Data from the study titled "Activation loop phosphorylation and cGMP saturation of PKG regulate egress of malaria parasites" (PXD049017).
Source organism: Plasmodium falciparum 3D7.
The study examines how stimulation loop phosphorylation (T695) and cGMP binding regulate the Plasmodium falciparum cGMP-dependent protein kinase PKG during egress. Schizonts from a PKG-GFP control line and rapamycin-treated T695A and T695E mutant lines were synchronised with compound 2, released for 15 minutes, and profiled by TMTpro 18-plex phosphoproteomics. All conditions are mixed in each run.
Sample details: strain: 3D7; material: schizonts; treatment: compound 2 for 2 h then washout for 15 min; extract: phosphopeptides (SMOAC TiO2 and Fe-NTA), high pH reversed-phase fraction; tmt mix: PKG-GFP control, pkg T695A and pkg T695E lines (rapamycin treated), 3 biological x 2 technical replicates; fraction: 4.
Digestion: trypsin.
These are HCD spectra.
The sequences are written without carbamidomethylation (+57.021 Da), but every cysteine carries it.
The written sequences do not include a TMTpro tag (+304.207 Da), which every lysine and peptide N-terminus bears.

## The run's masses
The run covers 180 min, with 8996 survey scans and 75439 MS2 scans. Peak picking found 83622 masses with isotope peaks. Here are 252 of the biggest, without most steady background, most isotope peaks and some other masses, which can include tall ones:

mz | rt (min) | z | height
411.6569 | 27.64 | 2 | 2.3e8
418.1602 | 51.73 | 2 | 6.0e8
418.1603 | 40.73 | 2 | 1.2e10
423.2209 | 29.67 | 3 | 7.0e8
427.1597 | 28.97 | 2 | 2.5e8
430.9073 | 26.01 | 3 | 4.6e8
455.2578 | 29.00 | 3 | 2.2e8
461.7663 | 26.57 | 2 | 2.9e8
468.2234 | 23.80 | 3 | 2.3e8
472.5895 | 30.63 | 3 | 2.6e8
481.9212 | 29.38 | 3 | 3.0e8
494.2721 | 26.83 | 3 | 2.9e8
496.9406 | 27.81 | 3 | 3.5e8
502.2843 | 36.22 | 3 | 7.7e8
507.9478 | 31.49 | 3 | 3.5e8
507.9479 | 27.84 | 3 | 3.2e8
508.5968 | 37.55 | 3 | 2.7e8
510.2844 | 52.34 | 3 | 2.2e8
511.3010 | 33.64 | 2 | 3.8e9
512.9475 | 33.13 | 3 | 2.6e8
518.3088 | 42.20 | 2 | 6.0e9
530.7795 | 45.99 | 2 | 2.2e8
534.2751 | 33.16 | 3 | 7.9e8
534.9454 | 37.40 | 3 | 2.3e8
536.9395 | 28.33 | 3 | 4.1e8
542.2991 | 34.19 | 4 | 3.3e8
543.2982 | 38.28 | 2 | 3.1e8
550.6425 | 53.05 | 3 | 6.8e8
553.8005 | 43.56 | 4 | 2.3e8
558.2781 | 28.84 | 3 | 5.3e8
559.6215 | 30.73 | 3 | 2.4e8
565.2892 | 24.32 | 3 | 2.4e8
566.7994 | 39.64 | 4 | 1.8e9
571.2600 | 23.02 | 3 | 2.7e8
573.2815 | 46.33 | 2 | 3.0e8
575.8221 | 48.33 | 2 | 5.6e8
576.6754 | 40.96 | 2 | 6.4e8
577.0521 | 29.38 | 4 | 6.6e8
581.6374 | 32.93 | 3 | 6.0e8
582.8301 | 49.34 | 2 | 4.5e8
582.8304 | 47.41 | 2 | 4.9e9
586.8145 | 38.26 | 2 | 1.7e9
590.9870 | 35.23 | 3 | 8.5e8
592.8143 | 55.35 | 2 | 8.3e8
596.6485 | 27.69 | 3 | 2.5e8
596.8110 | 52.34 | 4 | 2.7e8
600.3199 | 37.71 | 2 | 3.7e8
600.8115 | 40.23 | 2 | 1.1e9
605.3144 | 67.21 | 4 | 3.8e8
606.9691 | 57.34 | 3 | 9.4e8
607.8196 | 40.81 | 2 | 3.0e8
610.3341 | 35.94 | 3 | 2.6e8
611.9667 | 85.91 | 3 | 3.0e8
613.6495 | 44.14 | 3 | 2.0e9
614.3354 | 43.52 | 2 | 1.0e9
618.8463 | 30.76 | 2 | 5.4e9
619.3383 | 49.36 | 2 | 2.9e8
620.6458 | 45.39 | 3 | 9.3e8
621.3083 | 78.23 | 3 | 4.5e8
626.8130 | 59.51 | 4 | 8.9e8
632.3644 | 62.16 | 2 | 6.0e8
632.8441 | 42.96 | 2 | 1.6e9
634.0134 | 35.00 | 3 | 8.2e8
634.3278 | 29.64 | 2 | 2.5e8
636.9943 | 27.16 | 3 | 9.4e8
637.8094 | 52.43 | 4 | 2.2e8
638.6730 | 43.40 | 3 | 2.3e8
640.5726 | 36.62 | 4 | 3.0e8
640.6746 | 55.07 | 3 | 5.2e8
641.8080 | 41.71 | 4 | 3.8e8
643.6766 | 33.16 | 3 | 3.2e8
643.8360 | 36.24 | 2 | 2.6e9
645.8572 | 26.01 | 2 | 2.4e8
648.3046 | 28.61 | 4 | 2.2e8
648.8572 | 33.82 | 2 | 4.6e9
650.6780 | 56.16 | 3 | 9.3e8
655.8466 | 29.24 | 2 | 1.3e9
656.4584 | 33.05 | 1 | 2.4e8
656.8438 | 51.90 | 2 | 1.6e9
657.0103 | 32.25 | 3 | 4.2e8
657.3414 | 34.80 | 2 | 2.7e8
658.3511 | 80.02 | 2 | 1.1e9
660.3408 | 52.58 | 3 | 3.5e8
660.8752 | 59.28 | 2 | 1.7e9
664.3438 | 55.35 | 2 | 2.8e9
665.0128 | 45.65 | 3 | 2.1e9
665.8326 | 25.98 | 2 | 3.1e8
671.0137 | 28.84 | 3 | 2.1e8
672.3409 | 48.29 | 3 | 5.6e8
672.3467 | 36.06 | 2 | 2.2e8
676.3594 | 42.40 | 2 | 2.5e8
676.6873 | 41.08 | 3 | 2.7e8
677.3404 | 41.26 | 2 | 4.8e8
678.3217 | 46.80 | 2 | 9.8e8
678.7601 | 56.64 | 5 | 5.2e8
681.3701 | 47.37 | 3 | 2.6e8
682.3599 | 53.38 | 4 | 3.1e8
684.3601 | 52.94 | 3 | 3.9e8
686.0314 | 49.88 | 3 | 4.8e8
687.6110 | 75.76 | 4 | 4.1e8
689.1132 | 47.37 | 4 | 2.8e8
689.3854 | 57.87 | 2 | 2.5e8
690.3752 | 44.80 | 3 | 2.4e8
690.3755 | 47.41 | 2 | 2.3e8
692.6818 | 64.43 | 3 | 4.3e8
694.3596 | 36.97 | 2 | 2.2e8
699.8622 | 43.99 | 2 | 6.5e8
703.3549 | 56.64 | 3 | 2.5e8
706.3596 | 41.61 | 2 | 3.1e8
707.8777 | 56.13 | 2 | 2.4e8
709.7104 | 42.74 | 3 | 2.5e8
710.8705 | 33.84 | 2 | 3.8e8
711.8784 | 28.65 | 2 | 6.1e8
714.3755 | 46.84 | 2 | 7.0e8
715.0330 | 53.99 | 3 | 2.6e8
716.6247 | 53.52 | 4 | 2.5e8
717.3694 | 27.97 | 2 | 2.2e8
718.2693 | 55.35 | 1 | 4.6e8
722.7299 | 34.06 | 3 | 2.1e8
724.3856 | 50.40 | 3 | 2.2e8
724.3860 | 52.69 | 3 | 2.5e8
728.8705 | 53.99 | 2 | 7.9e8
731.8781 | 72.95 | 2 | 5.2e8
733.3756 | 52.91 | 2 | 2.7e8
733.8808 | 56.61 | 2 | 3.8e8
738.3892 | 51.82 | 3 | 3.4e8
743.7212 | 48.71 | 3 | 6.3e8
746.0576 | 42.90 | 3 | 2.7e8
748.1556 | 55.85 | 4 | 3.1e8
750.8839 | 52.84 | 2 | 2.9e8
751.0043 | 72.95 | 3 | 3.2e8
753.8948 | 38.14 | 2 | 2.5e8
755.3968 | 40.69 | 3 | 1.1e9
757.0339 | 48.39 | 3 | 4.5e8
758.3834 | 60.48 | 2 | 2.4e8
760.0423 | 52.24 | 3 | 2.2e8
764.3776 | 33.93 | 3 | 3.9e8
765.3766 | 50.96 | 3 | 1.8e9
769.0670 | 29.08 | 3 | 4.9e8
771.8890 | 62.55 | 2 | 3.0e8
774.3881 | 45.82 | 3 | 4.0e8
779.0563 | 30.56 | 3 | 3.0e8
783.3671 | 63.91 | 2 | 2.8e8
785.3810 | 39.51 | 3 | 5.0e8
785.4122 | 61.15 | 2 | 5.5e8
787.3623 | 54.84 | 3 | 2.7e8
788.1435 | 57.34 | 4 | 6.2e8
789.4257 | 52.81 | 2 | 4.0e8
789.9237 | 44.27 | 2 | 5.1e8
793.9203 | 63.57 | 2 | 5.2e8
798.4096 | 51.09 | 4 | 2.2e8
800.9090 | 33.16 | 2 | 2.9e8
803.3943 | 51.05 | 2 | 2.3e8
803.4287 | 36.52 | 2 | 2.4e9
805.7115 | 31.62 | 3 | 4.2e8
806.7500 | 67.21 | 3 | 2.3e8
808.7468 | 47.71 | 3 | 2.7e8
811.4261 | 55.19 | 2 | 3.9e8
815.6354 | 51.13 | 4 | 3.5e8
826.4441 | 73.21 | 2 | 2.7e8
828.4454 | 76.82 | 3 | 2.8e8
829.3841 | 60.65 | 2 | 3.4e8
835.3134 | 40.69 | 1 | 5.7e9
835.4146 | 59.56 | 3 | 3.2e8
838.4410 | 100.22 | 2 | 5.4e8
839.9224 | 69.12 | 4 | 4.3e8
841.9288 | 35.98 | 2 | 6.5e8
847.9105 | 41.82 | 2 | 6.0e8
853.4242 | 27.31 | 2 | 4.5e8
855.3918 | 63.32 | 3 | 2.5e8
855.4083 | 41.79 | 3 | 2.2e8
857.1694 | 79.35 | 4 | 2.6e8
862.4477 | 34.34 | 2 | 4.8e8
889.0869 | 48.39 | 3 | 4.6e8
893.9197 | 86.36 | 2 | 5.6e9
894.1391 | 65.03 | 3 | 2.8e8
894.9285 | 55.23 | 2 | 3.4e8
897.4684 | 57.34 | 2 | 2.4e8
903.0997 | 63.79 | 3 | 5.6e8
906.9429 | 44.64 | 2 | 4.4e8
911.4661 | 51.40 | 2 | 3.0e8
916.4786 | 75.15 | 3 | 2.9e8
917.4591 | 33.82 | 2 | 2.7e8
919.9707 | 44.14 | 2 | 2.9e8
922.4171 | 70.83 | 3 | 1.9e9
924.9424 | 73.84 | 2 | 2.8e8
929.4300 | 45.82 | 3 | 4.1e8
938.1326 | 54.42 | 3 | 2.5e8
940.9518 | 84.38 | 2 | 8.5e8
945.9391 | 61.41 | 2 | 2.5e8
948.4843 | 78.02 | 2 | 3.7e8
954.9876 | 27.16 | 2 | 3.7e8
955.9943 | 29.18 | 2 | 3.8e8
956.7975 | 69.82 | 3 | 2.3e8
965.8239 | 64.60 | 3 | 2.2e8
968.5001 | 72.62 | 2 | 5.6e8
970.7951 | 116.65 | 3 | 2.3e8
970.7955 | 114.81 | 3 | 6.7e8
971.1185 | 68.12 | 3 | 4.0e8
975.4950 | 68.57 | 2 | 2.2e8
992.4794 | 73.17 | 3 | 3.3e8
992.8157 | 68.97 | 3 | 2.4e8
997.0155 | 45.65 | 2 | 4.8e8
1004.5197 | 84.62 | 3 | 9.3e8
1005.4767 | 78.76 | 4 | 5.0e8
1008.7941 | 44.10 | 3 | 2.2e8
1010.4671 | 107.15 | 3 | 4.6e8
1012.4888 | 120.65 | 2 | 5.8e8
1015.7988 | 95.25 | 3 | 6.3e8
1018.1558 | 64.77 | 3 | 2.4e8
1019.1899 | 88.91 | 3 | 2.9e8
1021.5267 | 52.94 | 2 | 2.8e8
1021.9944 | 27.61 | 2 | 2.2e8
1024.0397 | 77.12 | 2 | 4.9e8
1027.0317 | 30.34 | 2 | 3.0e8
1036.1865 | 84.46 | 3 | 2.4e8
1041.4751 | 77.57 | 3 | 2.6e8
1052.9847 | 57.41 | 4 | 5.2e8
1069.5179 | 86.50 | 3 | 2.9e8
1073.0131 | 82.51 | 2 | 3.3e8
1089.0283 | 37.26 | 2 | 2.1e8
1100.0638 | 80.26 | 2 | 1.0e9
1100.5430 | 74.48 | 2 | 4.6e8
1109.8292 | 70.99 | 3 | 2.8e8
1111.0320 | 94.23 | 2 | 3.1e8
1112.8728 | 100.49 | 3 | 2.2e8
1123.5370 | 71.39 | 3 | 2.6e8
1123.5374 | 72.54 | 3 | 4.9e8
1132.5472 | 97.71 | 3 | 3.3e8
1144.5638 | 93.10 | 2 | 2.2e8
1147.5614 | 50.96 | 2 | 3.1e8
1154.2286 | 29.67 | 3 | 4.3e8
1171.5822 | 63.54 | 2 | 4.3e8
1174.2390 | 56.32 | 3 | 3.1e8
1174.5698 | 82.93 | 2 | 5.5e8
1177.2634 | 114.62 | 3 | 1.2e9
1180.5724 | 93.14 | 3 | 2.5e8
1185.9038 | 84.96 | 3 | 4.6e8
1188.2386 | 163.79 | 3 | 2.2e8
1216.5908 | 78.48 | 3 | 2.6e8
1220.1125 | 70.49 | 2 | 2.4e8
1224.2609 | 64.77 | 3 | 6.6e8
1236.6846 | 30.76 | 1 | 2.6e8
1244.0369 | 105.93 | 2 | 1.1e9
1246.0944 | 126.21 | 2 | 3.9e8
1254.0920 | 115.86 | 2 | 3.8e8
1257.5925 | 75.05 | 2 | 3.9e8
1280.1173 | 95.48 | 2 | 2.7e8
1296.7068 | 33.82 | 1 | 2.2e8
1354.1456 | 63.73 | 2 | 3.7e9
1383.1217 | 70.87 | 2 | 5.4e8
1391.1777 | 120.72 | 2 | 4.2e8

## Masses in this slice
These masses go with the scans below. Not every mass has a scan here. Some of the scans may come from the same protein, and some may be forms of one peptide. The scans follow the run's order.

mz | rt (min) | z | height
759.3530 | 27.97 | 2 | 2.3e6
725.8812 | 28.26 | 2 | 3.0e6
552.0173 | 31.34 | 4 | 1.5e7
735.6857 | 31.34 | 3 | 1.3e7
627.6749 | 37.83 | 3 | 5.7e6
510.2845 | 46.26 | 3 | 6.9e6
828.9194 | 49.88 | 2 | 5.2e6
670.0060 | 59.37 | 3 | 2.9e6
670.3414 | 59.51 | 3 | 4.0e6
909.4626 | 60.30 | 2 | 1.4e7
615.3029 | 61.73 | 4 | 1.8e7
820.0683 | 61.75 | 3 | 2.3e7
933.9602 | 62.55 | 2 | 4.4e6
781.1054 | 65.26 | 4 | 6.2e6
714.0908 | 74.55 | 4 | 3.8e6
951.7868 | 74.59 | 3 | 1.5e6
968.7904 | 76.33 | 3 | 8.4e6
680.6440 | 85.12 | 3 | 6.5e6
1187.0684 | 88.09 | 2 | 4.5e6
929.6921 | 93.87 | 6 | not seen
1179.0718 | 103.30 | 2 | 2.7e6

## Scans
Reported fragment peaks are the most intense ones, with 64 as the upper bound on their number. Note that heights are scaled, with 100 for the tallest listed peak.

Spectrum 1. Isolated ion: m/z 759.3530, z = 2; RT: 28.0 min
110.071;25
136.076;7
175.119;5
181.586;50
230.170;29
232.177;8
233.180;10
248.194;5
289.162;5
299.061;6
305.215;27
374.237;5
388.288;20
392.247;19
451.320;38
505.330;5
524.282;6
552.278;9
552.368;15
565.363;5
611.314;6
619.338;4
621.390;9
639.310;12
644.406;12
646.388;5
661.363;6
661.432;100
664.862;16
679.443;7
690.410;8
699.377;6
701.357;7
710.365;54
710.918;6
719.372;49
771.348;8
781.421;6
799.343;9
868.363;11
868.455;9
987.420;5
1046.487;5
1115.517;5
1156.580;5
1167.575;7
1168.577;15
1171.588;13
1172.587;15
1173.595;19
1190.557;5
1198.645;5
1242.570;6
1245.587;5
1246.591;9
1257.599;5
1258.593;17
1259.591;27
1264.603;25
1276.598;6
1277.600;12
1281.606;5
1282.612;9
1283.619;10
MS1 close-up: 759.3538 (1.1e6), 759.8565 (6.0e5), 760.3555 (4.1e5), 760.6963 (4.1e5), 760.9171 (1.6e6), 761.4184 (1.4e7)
Assignment: SCSCS[+79.9663]TK
Assignment confidence: fairly high
Could also be: none
Protein: Multidrug resistance-associated protein 2 (PF3D7_1229100, Q8I5C7)
Peak annotations: 710.365 (parent-H3PO4++) | 719.372 (y_3) | 451.320 (y_1) | 305.215 (tag ion) | 392.247 (b_1) | 552.368 (y_2) | 639.310 (b_3) | 868.363 (b_5-H3PO4) | 799.343 (b_4) | 621.390 (y_3-H3PO4) | 868.455 (y_5-H3PO4) | 552.278 (b_2) | 771.348 (a_4) | 701.357 (y_3-H2O) | 524.282 (a_2) | 781.421 (y_4-H3PO4) | 611.314 (a_3)

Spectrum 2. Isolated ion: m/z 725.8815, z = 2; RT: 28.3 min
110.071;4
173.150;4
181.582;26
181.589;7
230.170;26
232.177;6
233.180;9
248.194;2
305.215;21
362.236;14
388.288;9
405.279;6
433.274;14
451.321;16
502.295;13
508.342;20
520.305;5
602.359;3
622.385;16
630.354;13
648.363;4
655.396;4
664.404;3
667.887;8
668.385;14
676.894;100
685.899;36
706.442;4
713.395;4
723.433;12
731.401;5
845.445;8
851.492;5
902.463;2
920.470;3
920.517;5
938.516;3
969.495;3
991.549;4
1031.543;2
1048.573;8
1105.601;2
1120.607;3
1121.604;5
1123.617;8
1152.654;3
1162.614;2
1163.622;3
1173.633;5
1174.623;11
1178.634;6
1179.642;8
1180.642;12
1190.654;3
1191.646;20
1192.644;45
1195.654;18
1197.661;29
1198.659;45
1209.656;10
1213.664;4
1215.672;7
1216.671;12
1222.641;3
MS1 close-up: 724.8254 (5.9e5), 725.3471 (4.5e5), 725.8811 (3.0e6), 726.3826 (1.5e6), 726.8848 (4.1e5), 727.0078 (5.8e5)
Assignment: GAS[+79.9663]QTNGK
Assignment confidence: fairly high
Could also be: GASQT[+79.9663]NGK (very low)
Protein: DNA repair and recombination protein RAD54, putative (PF3D7_0803400, Q8IAN4)
Peak annotations (top candidate): 676.894 (parent-H3PO4++) | 305.215 (tag ion) | 508.342 (y_2) | 451.321 (y_1) | 622.385 (y_3) | 362.236 (b_1) | 433.274 (b_2) | 502.295 (b_3-H3PO4) | 630.354 (b_4-H3PO4) | 723.433 (y_4) | 845.445 (b_6-H3PO4) | 405.279 (a_2) | 731.401 (b_5-H3PO4) | 851.492 (y_5) | 920.517 (y_6-H3PO4) | 991.549 (y_7-H3PO4) | 902.463 (b_7-H3PO4)

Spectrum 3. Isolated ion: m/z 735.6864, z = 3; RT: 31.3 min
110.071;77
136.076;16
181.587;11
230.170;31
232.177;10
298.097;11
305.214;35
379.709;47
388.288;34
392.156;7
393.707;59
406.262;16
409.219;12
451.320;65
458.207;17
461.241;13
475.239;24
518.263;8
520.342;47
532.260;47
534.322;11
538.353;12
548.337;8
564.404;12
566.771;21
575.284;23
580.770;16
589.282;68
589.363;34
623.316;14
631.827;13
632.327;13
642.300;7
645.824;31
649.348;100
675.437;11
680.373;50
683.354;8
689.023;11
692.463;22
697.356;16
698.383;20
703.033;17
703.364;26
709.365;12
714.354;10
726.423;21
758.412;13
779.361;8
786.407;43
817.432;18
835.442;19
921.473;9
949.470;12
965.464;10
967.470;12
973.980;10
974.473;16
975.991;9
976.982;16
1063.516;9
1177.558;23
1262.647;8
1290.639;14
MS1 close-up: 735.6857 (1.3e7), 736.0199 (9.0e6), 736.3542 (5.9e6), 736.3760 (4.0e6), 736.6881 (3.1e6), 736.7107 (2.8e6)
Assignment: TQDHYNNIHCS[+79.9663]K
Assignment confidence: high
Could also be: none
Protein: Multidrug resistance-associated protein 2 (PF3D7_1229100, Q8I5C7)
Peak annotations: 649.348 (b_3) | 110.071 (imm H) | 589.282 (b_7++) | 451.320 (y_1) | 393.707 (b_4++) | 680.373 (y_3-H3PO4) | 532.260 (b_6++) | 520.342 (y_2-H3PO4) | 786.407 (b_4) | 305.214 (tag ion) | 645.824 (b_8++) | 703.364 (parent-H3PO4+++ 13C) | 475.239 (b_5++) | 1177.558 (b_7) | 817.432 (y_4-H3PO4) | 703.033 (parent-H3PO4+++) | 458.207 (y_4++) | 136.076 (imm Y) | 406.262 (b_1) | 580.770 (b_7-NH3++) | 1290.639 (b_8) | 632.327 (b_3-NH3) | 758.412 (a_4) | 409.219 (y_4-H3PO4++) | 949.470 (b_5) | 534.322 (b_2) | 298.097 (HC internal) | 714.354 (b_9++) | 1063.516 (b_6) | 921.473 (a_5) | 1262.647 (a_8) | 392.156 (YNN internal)

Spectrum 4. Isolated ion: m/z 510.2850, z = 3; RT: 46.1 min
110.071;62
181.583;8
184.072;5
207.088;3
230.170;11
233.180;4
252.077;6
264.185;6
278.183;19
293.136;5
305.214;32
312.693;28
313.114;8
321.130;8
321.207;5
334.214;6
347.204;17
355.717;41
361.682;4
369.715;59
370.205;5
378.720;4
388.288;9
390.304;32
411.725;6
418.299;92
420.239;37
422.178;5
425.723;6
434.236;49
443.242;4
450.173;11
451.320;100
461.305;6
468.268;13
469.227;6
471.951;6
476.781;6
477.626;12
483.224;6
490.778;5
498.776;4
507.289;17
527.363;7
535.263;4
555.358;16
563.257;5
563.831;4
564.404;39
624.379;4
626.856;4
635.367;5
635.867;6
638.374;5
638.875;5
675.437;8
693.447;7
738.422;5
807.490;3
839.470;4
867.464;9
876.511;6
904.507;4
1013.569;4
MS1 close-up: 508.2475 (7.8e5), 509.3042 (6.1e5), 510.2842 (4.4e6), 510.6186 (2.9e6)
Assignment: IHS[+79.9663]NEIK
Assignment confidence: medium
Could also be: none
Peak annotations: 451.320 (y_1) | 418.299 (b_1) | 110.071 (imm H) | 369.715 (b_4-H3PO4++) | 434.236 (b_5-H3PO4++) | 564.404 (y_2) | 305.214 (tag ion) | 390.304 (a_1) | 312.693 (b_3-H3PO4++) | 278.183 (b_2++) | 507.289 (y_6-H3PO4++) | 555.358 (b_2) | 477.626 (parent-H3PO4+++) | 867.464 (b_5-H3PO4) | 675.437 (y_3-H2O) | 527.363 (a_2) | 693.447 (y_3) | 876.511 (y_5-H3PO4) | 483.224 (b_5++) | 738.422 (b_4-H3PO4) | 490.778 (b_6-H3PO4++) | 361.682 (b_3++) | 1013.569 (y_6-H3PO4) | 624.379 (b_3-H3PO4) | 807.490 (y_4)

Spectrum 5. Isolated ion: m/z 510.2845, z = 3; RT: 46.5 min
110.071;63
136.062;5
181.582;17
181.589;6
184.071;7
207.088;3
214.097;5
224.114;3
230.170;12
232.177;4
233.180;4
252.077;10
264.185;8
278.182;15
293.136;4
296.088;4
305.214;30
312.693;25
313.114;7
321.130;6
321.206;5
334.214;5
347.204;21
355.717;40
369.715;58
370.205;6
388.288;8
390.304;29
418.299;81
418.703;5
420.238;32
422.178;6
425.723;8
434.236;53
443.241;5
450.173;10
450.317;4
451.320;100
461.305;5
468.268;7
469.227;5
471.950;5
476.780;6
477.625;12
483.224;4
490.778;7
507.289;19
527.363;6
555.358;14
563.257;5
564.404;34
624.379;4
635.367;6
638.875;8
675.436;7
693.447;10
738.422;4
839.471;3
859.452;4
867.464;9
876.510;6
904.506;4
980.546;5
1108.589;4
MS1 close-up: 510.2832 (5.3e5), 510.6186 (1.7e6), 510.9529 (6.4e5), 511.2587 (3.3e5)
Assignment: IHS[+79.9663]NEIK
Assignment confidence: medium
Could also be: none
Peak annotations: 451.320 (y_1) | 418.299 (b_1) | 110.071 (imm H) | 369.715 (b_4-H3PO4++) | 434.236 (b_5-H3PO4++) | 564.404 (y_2) | 305.214 (tag ion) | 390.304 (a_1) | 312.693 (b_3-H3PO4++) | 507.289 (y_6-H3PO4++) | 278.182 (b_2++) | 555.358 (b_2) | 477.625 (parent-H3PO4+++) | 693.447 (y_3) | 867.464 (b_5-H3PO4) | 675.436 (y_3-H2O) | 490.778 (b_6-H3PO4++) | 527.363 (a_2) | 876.510 (y_5-H3PO4) | 418.703 (b_4++) | 980.546 (b_6-H3PO4) | 483.224 (b_5++) | 738.422 (b_4-H3PO4) | 624.379 (b_3-H3PO4)

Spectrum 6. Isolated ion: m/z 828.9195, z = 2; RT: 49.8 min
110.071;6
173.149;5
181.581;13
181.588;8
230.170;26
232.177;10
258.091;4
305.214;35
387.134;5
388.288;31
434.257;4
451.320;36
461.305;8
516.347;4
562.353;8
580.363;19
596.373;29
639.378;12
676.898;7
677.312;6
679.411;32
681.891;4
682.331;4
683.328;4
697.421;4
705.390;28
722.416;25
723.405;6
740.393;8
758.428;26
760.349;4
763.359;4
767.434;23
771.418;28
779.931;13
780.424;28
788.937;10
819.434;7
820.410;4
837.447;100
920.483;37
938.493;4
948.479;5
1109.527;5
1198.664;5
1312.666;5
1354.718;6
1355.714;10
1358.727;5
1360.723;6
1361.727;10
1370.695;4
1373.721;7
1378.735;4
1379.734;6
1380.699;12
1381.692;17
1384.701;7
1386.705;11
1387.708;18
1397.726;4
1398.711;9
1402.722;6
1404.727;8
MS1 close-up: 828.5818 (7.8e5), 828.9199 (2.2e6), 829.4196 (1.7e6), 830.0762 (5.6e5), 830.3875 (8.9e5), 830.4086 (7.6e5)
Assignment: none found

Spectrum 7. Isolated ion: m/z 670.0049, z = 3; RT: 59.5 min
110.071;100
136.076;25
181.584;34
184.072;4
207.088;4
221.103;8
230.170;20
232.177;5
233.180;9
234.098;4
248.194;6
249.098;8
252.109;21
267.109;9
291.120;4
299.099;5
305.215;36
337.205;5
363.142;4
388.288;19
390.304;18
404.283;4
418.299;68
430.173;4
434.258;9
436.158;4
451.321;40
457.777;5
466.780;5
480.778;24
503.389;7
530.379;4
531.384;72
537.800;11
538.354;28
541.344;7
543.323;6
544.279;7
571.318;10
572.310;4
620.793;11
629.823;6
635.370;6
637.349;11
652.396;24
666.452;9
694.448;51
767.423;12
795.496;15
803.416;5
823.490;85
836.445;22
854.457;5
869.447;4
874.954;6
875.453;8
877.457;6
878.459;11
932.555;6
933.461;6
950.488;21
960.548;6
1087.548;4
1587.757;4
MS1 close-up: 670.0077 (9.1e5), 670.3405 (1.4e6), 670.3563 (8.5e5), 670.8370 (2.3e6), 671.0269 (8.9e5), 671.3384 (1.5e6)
Assignment: LIYEHNS[+79.9663]DNSK
Assignment confidence: high
Could also be: none
Protein: Exonuclease 1 (PF3D7_1003700, Q8IK00)
Peak annotations: 110.071 (imm H) | 823.490 (b_4) | 531.384 (b_2) | 418.299 (b_1) | 694.448 (b_3) | 451.321 (y_1) | 305.215 (tag ion) | 538.354 (y_2) | 136.076 (imm Y) | 480.778 (b_5++) | 652.396 (y_3) | 836.445 (y_5-H3PO4) | 252.109 (HN internal) | 950.488 (y_6-H3PO4) | 390.304 (a_1) | 795.496 (a_4) | 767.423 (y_4) | 537.800 (b_6++) | 637.349 (parent-H3PO4+++) | 267.109 (EH internal) | 666.452 (a_3) | 249.098 (EH-H2O internal) | 503.389 (a_2) | 544.279 (y_7-H3PO4++) | 960.548 (b_5) | 932.555 (a_5) | 629.823 (b_8-H3PO4++) | 635.370 (y_3-NH3) | 430.173 (YEH internal) | 572.310 (b_7-H3PO4++) | 1087.548 (y_7-H3PO4)

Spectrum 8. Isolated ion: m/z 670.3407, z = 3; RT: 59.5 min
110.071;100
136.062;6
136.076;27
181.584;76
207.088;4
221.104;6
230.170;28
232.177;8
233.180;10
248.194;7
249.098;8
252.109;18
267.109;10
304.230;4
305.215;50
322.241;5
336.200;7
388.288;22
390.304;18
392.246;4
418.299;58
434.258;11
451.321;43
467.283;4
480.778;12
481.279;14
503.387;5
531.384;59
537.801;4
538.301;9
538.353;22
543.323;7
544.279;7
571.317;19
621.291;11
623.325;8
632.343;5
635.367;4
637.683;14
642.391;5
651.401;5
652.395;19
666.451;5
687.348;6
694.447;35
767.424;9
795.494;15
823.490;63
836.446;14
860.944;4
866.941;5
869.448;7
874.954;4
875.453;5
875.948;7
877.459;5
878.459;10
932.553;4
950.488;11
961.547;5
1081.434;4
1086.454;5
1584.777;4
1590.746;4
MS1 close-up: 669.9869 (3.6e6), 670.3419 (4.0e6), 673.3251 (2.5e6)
Assignment: LIYEHNS[+79.9663]DNSK isolated at M+1
Assignment confidence: high
Could also be: none
Protein: Exonuclease 1 (PF3D7_1003700, Q8IK00)
Peak annotations: 110.071 (imm H) | 823.490 (b_4) | 531.384 (b_2) | 418.299 (b_1) | 305.215 (tag ion) | 451.321 (y_1) | 694.447 (b_3) | 136.076 (imm Y) | 538.353 (y_2) | 652.395 (y_3) | 390.304 (a_1) | 252.109 (HN internal) | 795.494 (a_4) | 836.446 (y_5-H3PO4) | 481.279 (b_5++ 13C) | 480.778 (b_5++) | 950.488 (y_6-H3PO4) | 267.109 (EH internal) | 767.424 (y_4) | 538.301 (b_6++ 13C) | 249.098 (EH-H2O internal) | 544.279 (y_7-H3PO4++) | 666.451 (a_3) | 503.387 (a_2) | 635.367 (y_3-NH3) | 537.801 (b_6++)

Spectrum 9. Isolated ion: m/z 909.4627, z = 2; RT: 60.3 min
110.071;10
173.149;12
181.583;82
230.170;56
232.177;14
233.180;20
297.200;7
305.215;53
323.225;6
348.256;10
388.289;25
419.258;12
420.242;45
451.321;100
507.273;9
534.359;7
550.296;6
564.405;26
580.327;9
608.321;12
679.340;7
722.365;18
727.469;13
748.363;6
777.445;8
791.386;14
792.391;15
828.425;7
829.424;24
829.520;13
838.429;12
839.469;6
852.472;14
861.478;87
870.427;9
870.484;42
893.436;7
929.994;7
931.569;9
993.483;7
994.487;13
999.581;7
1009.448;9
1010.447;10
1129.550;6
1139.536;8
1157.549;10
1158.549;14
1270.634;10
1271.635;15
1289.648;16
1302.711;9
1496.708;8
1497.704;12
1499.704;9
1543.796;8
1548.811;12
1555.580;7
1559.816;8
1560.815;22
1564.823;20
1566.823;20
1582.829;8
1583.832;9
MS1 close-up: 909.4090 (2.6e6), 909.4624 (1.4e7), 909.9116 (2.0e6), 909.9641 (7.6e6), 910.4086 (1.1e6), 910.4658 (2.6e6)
Assignment: DSTNS[+79.9663]TTYIK
Assignment confidence: medium
Could also be: DSTNSTT[+79.9663]YIK (very low); DSTNST[+79.9663]TYIK (very low)
Protein: Multidrug resistance-associated protein 2 (PF3D7_1229100, Q8I5C7)
Peak annotations (top candidate): 451.321 (y_1) | 305.215 (tag ion) | 420.242 (b_1) | 564.405 (y_2) | 722.365 (b_4) | 792.391 (b_5-H3PO4 13C) | 791.386 (b_5-H3PO4) | 727.469 (y_3) | 608.321 (b_3) | 507.273 (b_2) | 580.327 (a_3) | 993.483 (b_7-H3PO4)

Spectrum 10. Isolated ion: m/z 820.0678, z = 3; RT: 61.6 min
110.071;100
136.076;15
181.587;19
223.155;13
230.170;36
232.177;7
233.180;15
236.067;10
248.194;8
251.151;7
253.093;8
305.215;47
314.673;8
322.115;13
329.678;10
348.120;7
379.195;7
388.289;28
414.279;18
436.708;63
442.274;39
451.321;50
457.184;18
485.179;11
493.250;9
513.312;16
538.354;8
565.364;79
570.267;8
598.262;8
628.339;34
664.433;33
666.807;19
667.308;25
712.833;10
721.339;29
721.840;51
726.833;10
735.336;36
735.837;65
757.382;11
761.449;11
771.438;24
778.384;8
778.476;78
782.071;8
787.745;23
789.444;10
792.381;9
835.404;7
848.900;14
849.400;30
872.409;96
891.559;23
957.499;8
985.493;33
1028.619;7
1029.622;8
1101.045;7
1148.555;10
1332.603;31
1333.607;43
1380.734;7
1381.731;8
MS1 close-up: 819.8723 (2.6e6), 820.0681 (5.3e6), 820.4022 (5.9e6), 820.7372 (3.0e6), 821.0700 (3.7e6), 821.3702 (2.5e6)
Assignment: HADEDIYS[+79.9663]DHINVNK
Assignment confidence: high
Could also be: none
Protein: isoleucine--tRNA ligase (PF3D7_1332900, Q8IDZ9)
Peak annotations: 110.071 (imm H) | 872.409 (b_5) | 565.364 (y_2) | 778.476 (y_4) | 735.837 (b_10-H3PO4++ 13C) | 436.708 (b_5++) | 451.321 (y_1) | 305.215 (tag ion) | 1333.607 (b_9-H3PO4 13C) | 442.274 (b_1) | 735.336 (b_10-H3PO4++) | 628.339 (b_3) | 985.493 (b_6) | 664.433 (y_3) | 1332.603 (b_9-H3PO4) | 667.308 (b_9-H3PO4++ 13C) | 891.559 (y_5) | 666.807 (b_9-H3PO4++) | 414.279 (a_1) | 513.312 (b_2) | 136.076 (imm Y) | 848.900 (b_12-H3PO4++) | 223.155 (HI-CO internal) | 761.449 (y_4-NH3) | 757.382 (b_4) | 1148.555 (b_7) | 493.250 (b_6++) | 253.093 (DH internal) | 957.499 (a_6) | 314.673 (b_3++) | 1029.622 (y_6 13C) | 251.151 (HI internal) | 379.195 (b_4++) | 1028.619 (y_6)

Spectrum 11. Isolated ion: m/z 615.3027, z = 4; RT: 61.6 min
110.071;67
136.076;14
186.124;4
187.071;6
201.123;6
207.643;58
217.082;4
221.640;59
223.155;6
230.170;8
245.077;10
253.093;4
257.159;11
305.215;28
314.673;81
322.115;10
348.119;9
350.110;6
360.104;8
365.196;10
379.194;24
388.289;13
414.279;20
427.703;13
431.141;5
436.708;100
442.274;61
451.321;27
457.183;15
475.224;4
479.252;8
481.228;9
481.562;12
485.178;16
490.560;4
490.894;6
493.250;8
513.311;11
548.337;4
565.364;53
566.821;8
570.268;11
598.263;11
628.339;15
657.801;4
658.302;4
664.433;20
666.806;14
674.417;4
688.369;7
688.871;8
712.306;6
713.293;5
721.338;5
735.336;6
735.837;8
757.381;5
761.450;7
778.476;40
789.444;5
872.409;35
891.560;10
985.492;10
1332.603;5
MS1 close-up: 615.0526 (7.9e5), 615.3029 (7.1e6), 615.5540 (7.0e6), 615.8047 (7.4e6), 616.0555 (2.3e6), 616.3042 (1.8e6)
Same neutral mass as scan 10, at another charge and at about the same time. Recurring here: that scan's b_5++, b_6, b_6++, y_1, y_2, y_3, y_4 and y_5.
Assignment: HADEDIYS[+79.9663]DHINVNK
Assignment confidence: high
Could also be: none
Protein: isoleucine--tRNA ligase (PF3D7_1332900, Q8IDZ9)
Peak annotations: 436.708 (b_5++) | 314.673 (b_3++) | 110.071 (imm H) | 442.274 (b_1) | 221.640 (b_1++) | 565.364 (y_2) | 778.476 (y_4) | 872.409 (b_5) | 305.215 (tag ion) | 451.321 (y_1) | 379.194 (b_4++) | 664.433 (y_3) | 414.279 (a_1) | 628.339 (b_3) | 666.806 (b_9-H3PO4++) | 136.076 (imm Y) | 427.703 (b_5-H2O++) | 513.311 (b_2) | 257.159 (b_2++) | 891.560 (y_5) | 365.196 (HIN internal) | 985.492 (b_6) | 245.077 (DE internal) | 360.104 (DED internal) | 688.871 (y_9-H3PO4++ 13C) | 735.837 (b_10-H3PO4++ 13C) | 493.250 (b_6++) | 688.369 (y_9-H3PO4++) | 761.450 (y_4-NH3) | 187.071 (AD internal) | 735.336 (b_10-H3PO4++) | 431.141 (ADED internal) | 1332.603 (b_9-H3PO4) | 757.381 (b_4) | 548.337 (y_2-NH3) | 253.093 (DH internal) | 217.082 (DE-CO internal)

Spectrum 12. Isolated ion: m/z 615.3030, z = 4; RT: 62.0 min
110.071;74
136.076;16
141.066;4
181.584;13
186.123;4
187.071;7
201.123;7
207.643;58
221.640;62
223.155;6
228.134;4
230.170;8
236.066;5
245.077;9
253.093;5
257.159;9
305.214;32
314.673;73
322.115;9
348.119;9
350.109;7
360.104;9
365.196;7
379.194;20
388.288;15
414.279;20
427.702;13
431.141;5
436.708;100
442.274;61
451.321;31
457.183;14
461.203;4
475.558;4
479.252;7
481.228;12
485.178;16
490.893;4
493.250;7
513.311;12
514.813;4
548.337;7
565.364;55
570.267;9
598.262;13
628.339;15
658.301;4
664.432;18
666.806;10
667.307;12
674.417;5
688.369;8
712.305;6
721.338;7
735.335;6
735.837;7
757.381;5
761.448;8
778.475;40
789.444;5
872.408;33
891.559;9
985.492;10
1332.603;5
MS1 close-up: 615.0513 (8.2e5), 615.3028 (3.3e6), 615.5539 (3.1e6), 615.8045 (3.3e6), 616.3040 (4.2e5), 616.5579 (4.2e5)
The same precursor as scan 11 and at about the same time. Recurring here: scan 11's b_5++, b_6, b_6++, y_1, y_2, y_3, y_4 and y_5.
Assignment: HADEDIYS[+79.9663]DHINVNK
Assignment confidence: high
Could also be: none
Protein: isoleucine--tRNA ligase (PF3D7_1332900, Q8IDZ9)
Peak annotations: 436.708 (b_5++) | 110.071 (imm H) | 314.673 (b_3++) | 221.640 (b_1++) | 442.274 (b_1) | 565.364 (y_2) | 778.475 (y_4) | 872.408 (b_5) | 305.214 (tag ion) | 451.321 (y_1) | 379.194 (b_4++) | 414.279 (a_1) | 664.432 (y_3) | 136.076 (imm Y) | 628.339 (b_3) | 427.702 (b_5-H2O++) | 513.311 (b_2) | 667.307 (b_9-H3PO4++ 13C) | 666.806 (b_9-H3PO4++) | 985.492 (b_6) | 245.077 (DE internal) | 360.104 (DED internal) | 891.559 (y_5) | 257.159 (b_2++) | 688.369 (y_9-H3PO4++) | 761.448 (y_4-NH3) | 365.196 (HIN internal) | 493.250 (b_6++) | 548.337 (y_2-NH3) | 735.837 (b_10-H3PO4++ 13C) | 187.071 (AD internal) | 735.335 (b_10-H3PO4++) | 253.093 (DH internal) | 431.141 (ADED internal) | 1332.603 (b_9-H3PO4) | 757.381 (b_4) | 514.813 (y_6++) | 228.134 (IN internal)

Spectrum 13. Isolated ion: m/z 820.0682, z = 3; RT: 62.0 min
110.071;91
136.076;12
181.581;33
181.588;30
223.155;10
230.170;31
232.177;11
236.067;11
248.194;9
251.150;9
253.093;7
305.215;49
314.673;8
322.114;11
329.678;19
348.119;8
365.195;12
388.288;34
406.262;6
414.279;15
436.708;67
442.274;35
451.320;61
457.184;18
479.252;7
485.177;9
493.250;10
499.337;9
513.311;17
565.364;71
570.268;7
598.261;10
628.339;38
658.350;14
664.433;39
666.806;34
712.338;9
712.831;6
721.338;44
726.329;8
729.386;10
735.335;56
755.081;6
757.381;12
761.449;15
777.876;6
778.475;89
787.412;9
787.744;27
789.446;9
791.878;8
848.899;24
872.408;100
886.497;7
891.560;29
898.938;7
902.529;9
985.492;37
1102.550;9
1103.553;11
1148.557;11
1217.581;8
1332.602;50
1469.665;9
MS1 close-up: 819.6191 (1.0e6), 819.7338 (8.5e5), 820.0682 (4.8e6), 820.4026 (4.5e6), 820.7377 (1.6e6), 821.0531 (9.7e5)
The same neutral mass as scan 12, at another charge and at about the same time. Recurring here: scan 12's b_5++, b_6, b_6++, y_1, y_2, y_3, y_4 and y_5.
Assignment: HADEDIYS[+79.9663]DHINVNK
Assignment confidence: high
Could also be: none
Protein: isoleucine--tRNA ligase (PF3D7_1332900, Q8IDZ9)
Peak annotations: 872.408 (b_5) | 110.071 (imm H) | 778.475 (y_4) | 565.364 (y_2) | 436.708 (b_5++) | 451.320 (y_1) | 735.335 (b_10-H3PO4++) | 1332.602 (b_9-H3PO4) | 305.215 (tag ion) | 664.433 (y_3) | 628.339 (b_3) | 985.492 (b_6) | 442.274 (b_1) | 666.806 (b_9-H3PO4++) | 891.560 (y_5) | 848.899 (b_12-H3PO4++) | 513.311 (b_2) | 761.449 (y_4-NH3) | 414.279 (a_1) | 757.381 (b_4) | 365.195 (HIN internal) | 136.076 (imm Y) | 1148.557 (b_7) | 223.155 (HI-CO internal) | 493.250 (b_6++) | 729.386 (a_4) | 251.150 (HI internal) | 787.412 (parent-H3PO4+++) | 1469.665 (b_10-H3PO4) | 1217.581 (b_8-H3PO4) | 791.878 (b_11-H3PO4++) | 314.673 (b_3++) | 253.093 (DH internal)

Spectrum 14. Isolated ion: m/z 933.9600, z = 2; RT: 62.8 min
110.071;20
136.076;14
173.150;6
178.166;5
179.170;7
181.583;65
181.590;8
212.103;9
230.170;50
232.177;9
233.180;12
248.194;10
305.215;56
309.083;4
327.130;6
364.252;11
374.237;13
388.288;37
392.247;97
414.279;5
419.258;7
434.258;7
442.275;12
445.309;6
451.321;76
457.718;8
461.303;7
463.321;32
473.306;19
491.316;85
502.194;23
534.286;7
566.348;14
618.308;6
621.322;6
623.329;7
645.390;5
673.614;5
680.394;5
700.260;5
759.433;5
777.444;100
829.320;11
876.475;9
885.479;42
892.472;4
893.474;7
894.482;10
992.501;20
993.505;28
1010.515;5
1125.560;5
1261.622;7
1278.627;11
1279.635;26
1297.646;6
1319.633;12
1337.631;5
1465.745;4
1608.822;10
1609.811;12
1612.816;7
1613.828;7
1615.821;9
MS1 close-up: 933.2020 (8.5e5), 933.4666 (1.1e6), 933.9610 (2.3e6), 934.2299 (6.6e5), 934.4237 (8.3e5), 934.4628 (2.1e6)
Assignment: SVPGS[+79.9663]YDPNDK
Assignment confidence: high
Could also be: none
Protein: Multidrug resistance-associated protein 2 (PF3D7_1229100, Q8I5C7)
Peak annotations: 777.444 (y_4) | 392.247 (b_1) | 491.316 (b_2) | 451.321 (y_1) | 305.215 (tag ion) | 463.321 (a_2) | 992.501 (b_7-H3PO4) | 473.306 (b_2-H2O) | 566.348 (y_2) | 136.076 (imm Y) | 364.252 (a_1) | 1278.627 (y_9-H3PO4) | 212.103 (PN internal) | 327.130 (DPN internal) | 759.433 (y_4-H2O) | 645.390 (b_4) | 680.394 (y_3) | 892.472 (y_5)

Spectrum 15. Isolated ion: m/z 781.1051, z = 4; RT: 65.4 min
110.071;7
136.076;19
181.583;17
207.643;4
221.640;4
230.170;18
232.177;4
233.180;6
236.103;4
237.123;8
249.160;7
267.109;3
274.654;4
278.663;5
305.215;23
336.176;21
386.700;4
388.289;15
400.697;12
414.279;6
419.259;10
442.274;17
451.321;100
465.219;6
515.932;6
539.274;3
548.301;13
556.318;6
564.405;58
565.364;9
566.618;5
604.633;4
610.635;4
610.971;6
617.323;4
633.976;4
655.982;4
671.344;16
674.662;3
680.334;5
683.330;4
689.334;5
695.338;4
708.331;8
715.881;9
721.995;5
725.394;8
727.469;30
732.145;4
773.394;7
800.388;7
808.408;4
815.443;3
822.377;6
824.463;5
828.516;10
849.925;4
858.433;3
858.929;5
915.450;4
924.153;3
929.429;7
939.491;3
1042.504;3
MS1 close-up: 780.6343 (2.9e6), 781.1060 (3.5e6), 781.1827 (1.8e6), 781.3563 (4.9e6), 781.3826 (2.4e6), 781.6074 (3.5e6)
Assignment: HNDEES[+79.9663]KDS[+79.9663]TNS[+79.9663]TTYIK
Assignment confidence: very low
Could also be: HNDEES[+79.9663]KDST[+79.9663]NS[+79.9663]TTYIK (very low); HNDEES[+79.9663]KDS[+79.9663]T[+79.9663]NSTTYIK (very low); HNDEES[+79.9663]KDSTNS[+79.9663]T[+79.9663]TYIK (very low)
Protein: Multidrug resistance-associated protein 2 (PF3D7_1229100, Q8I5C7), if the peptide is right
Peak annotations (top candidate): 451.321 (y_1) | 564.405 (y_2) | 727.469 (y_3) | 305.215 (tag ion) | 336.176 (b_3++) | 136.076 (imm Y) | 442.274 (b_1) | 671.344 (b_3) | 400.697 (b_4++) | 828.516 (y_4) | 715.881 (b_7-H3PO4++) | 773.394 (b_8-H3PO4++) | 800.388 (b_4) | 110.071 (imm H) | 929.429 (b_5) | 822.377 (b_8++) | 556.318 (b_2) | 465.219 (b_5++) | 414.279 (a_1) | 278.663 (b_2++) | 221.640 (b_1++)

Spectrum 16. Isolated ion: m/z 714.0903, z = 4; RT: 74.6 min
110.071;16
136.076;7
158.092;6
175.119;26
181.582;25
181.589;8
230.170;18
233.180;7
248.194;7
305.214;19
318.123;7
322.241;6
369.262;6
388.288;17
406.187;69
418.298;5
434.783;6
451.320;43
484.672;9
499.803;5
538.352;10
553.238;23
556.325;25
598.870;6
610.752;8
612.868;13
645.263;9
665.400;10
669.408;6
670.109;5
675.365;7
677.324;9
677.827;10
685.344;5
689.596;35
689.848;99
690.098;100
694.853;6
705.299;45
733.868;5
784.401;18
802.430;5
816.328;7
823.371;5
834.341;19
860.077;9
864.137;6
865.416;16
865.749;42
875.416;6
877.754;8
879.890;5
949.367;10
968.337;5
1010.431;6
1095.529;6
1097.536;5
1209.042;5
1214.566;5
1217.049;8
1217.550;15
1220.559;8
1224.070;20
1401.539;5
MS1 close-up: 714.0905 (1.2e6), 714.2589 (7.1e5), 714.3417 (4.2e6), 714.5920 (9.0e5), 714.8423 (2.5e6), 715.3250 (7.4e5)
Assignment: KMENIIES[+79.9663]DRDEPSDACR
Assignment confidence: high
Could also be: none
Protein: DNA repair and recombination protein RAD54, putative (PF3D7_0803400, Q8IAN4)
Peak annotations: 690.098 (parent-H3PO4++++ 13C2) | 689.848 (parent-H3PO4++++ 13C) | 406.187 (y_3) | 705.299 (y_6) | 689.596 (parent-H3PO4++++) | 175.119 (y_1) | 556.325 (b_4++) | 553.238 (y_9++) | 834.341 (y_7) | 305.214 (tag ion) | 612.868 (b_5++) | 949.367 (y_8) | 645.263 (y_11-H3PO4++) | 610.752 (y_10++) | 318.123 (y_2-NH3) | 816.328 (y_7-H2O) | 158.092 (y_1-NH3) | 669.408 (b_6++) | 369.262 (b_1++) | 434.783 (b_2++) | 879.890 (y_15-H3PO4++)

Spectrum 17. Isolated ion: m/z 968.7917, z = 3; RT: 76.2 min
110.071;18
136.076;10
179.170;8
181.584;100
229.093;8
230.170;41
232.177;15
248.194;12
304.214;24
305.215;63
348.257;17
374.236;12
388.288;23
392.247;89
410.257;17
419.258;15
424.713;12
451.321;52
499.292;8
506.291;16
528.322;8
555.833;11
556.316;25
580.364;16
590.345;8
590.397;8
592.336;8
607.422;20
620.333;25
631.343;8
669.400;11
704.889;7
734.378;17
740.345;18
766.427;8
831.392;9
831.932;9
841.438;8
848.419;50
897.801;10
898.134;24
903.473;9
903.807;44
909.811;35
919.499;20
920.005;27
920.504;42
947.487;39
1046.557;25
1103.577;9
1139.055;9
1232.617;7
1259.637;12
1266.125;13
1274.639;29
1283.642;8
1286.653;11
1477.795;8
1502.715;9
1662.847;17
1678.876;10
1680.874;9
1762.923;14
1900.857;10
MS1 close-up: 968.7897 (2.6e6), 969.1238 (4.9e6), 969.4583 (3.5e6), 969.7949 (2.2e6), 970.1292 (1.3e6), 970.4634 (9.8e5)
Assignment: SNNNNVVGES[+79.9663]NNS[+79.9663]LFQDRK
Assignment confidence: high
Could also be: none
Protein: Multidrug resistance-associated protein 2 (PF3D7_1229100, Q8I5C7)
Peak annotations: 392.247 (b_1) | 305.215 (tag ion) | 451.321 (y_1) | 848.419 (b_5) | 947.487 (b_6) | 620.333 (b_3) | 1046.557 (b_7) | 304.214 (y_2++) | 607.422 (y_2) | 919.499 (a_6) | 734.378 (b_4) | 506.291 (b_2) | 555.833 (y_6++) | 1103.577 (b_8) | 831.392 (b_5-NH3) | 590.345 (y_7-H3PO4++) | 499.292 (y_5++) | 590.397 (y_2-NH3) | 592.336 (a_3) | 1232.617 (b_9)

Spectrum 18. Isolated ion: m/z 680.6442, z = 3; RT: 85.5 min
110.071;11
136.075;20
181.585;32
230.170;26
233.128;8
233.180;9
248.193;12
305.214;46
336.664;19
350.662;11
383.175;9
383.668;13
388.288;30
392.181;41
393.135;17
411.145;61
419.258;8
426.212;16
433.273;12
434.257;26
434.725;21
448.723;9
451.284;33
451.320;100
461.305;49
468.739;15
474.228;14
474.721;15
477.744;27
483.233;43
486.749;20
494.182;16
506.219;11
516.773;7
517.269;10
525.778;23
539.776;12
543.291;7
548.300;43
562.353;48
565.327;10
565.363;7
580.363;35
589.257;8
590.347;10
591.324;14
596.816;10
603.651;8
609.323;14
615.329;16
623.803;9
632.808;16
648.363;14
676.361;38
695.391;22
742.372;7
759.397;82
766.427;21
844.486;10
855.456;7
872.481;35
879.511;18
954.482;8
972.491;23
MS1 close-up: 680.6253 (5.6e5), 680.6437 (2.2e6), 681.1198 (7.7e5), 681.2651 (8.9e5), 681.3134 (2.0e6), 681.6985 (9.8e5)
Assignment: unassigned

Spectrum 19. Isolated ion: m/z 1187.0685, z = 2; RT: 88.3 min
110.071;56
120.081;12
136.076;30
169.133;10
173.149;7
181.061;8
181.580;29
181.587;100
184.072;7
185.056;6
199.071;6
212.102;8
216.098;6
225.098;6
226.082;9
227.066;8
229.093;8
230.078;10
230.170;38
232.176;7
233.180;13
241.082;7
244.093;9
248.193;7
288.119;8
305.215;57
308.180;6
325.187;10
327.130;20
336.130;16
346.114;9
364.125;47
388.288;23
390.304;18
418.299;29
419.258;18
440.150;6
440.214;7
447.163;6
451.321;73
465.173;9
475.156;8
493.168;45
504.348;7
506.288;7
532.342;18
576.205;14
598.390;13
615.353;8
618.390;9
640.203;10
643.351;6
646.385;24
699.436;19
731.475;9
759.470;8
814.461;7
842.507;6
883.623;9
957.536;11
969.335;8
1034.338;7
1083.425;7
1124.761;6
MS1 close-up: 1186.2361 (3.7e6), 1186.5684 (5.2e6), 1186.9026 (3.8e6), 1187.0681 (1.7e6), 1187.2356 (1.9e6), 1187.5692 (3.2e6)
Assignment: LNNIT[+79.9663]DNNM[+15.9949]EDTFK
Assignment confidence: high
Could also be: none
Protein: Eukaryotic translation initiation factor 6 (EIF6, Q8IE00)
Peak annotations: 451.321 (y_1) | 305.215 (tag ion) | 418.299 (b_1) | 646.385 (b_3) | 699.436 (y_3) | 390.304 (a_1) | 532.342 (b_2) | 598.390 (y_2) | 120.081 (imm F) | 957.536 (b_6-H3PO4) | 618.390 (a_3) | 731.475 (a_4) | 759.470 (b_4) | 504.348 (a_2) | 814.461 (y_4) | 842.507 (b_5-H3PO4)

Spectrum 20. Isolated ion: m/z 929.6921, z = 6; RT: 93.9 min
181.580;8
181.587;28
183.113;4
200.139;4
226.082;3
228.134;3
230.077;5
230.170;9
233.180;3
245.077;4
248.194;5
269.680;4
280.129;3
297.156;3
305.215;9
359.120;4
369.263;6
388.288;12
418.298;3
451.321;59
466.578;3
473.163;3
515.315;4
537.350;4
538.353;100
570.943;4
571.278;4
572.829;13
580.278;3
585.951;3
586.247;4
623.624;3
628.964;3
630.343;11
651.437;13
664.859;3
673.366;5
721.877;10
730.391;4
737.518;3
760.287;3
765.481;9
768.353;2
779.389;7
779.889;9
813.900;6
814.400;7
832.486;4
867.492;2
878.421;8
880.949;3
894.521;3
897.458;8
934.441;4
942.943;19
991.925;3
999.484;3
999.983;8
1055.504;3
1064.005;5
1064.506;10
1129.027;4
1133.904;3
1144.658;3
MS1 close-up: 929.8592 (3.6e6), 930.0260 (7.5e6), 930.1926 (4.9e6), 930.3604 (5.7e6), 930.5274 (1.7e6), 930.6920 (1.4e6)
Assignment: not identified

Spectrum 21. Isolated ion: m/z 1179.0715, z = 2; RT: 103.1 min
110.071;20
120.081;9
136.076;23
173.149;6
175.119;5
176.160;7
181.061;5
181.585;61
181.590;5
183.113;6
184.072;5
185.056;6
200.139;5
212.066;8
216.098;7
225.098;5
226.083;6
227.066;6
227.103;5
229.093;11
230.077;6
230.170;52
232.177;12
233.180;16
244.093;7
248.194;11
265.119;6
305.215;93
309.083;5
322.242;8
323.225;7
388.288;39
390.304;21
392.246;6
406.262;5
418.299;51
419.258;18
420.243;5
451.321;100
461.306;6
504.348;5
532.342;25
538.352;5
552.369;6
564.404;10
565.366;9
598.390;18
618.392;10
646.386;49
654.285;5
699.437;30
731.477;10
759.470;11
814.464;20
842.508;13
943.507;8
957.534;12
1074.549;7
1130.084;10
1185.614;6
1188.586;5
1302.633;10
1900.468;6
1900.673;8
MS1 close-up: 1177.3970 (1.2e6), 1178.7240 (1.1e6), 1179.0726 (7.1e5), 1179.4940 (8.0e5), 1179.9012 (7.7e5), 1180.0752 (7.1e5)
Compared with scan 19, this peptide measures about 15.99 Da lighter. Recurring here: that scan's b_1, b_2, b_3, b_4, y_1, y_2, y_3 and y_4.
Assignment: LNNIT[+79.9663]DNNMEDTFK
Assignment confidence: high
Could also be: none
Protein: Eukaryotic translation initiation factor 6 (EIF6, Q8IE00)
Peak annotations: 451.321 (y_1) | 305.215 (tag ion) | 418.299 (b_1) | 646.386 (b_3) | 699.437 (y_3) | 532.342 (b_2) | 390.304 (a_1) | 814.464 (y_4) | 598.390 (y_2) | 842.508 (b_5-H3PO4) | 957.534 (b_6-H3PO4) | 229.093 (NN internal) | 759.470 (b_4) | 731.477 (a_4) | 1130.084 (parent-H3PO4++) | 618.392 (a_3) | 1302.633 (y_8) | 120.081 (imm F) | 943.507 (y_5) | 1074.549 (y_6) | 230.077 (DN internal) | 1185.614 (b_8-H3PO4) | 504.348 (a_2) | 1188.586 (y_7)

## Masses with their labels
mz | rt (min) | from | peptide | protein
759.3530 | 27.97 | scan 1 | SCSCS[+79.9663]TK | Multidrug resistance-associated protein 2 (Q8I5C7)
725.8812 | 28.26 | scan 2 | GAS[+79.9663]QTNGK (site uncertain) | DNA repair and recombination protein RAD54, putative (Q8IAN4)
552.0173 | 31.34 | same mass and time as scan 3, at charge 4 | TQDHYNNIHCS[+79.9663]K | Multidrug resistance-associated protein 2 (Q8I5C7)
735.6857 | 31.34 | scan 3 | TQDHYNNIHCS[+79.9663]K | Multidrug resistance-associated protein 2 (Q8I5C7)
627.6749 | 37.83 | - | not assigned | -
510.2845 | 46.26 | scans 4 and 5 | IHS[+79.9663]NEIK (uncertain) | -
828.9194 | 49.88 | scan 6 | not assigned | -
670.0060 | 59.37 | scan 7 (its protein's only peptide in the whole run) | LIYEHNS[+79.9663]DNSK | Exonuclease 1 (Q8IK00) (rests on one peptide)
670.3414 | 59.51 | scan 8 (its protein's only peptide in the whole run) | LIYEHNS[+79.9663]DNSK isolated at M+1 | Exonuclease 1 (Q8IK00) (rests on one peptide)
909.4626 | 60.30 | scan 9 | DSTNS[+79.9663]TTYIK (site uncertain) | Multidrug resistance-associated protein 2 (Q8I5C7)
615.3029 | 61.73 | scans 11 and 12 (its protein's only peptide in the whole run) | HADEDIYS[+79.9663]DHINVNK | isoleucine--tRNA ligase (Q8IDZ9) (rests on one peptide)
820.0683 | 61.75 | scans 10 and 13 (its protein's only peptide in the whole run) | HADEDIYS[+79.9663]DHINVNK | isoleucine--tRNA ligase (Q8IDZ9) (rests on one peptide)
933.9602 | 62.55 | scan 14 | SVPGS[+79.9663]YDPNDK | Multidrug resistance-associated protein 2 (Q8I5C7)
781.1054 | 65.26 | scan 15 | HNDEES[+79.9663]KDS[+79.9663]TNS[+79.9663]TTYIK (only a guess) | Multidrug resistance-associated protein 2 (Q8I5C7), if the peptide is right
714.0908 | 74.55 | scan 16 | KMENIIES[+79.9663]DRDEPSDACR | DNA repair and recombination protein RAD54, putative (Q8IAN4)
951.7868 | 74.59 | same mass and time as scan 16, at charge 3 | KMENIIES[+79.9663]DRDEPSDACR | DNA repair and recombination protein RAD54, putative (Q8IAN4)
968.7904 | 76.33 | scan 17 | SNNNNVVGES[+79.9663]NNS[+79.9663]LFQDRK | Multidrug resistance-associated protein 2 (Q8I5C7)
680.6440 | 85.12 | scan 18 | not assigned | -
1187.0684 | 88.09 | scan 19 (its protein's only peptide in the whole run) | LNNIT[+79.9663]DNNM[+15.9949]EDTFK | EIF6 (rests on one peptide)
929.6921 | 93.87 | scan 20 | not assigned | -
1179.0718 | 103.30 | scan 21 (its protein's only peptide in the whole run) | LNNIT[+79.9663]DNNMEDTFK | EIF6 (rests on one peptide)

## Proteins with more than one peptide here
- Scans 1, 3, 9, 14 and 17: 5 peptides of Multidrug resistance-associated protein 2 (PF3D7_1229100, Q8I5C7). These scans cover residues 95-101, 289-298, 725-743, 1215-1226 and 1755-1765 of its 2108 residues. Scan 15 may belong here too.
- Scans 2 and 16: 2 peptides of DNA repair and recombination protein RAD54, putative (PF3D7_0803400, Q8IAN4). These scans cover residues 944-951 and 1051-1068 of its 1239 residues.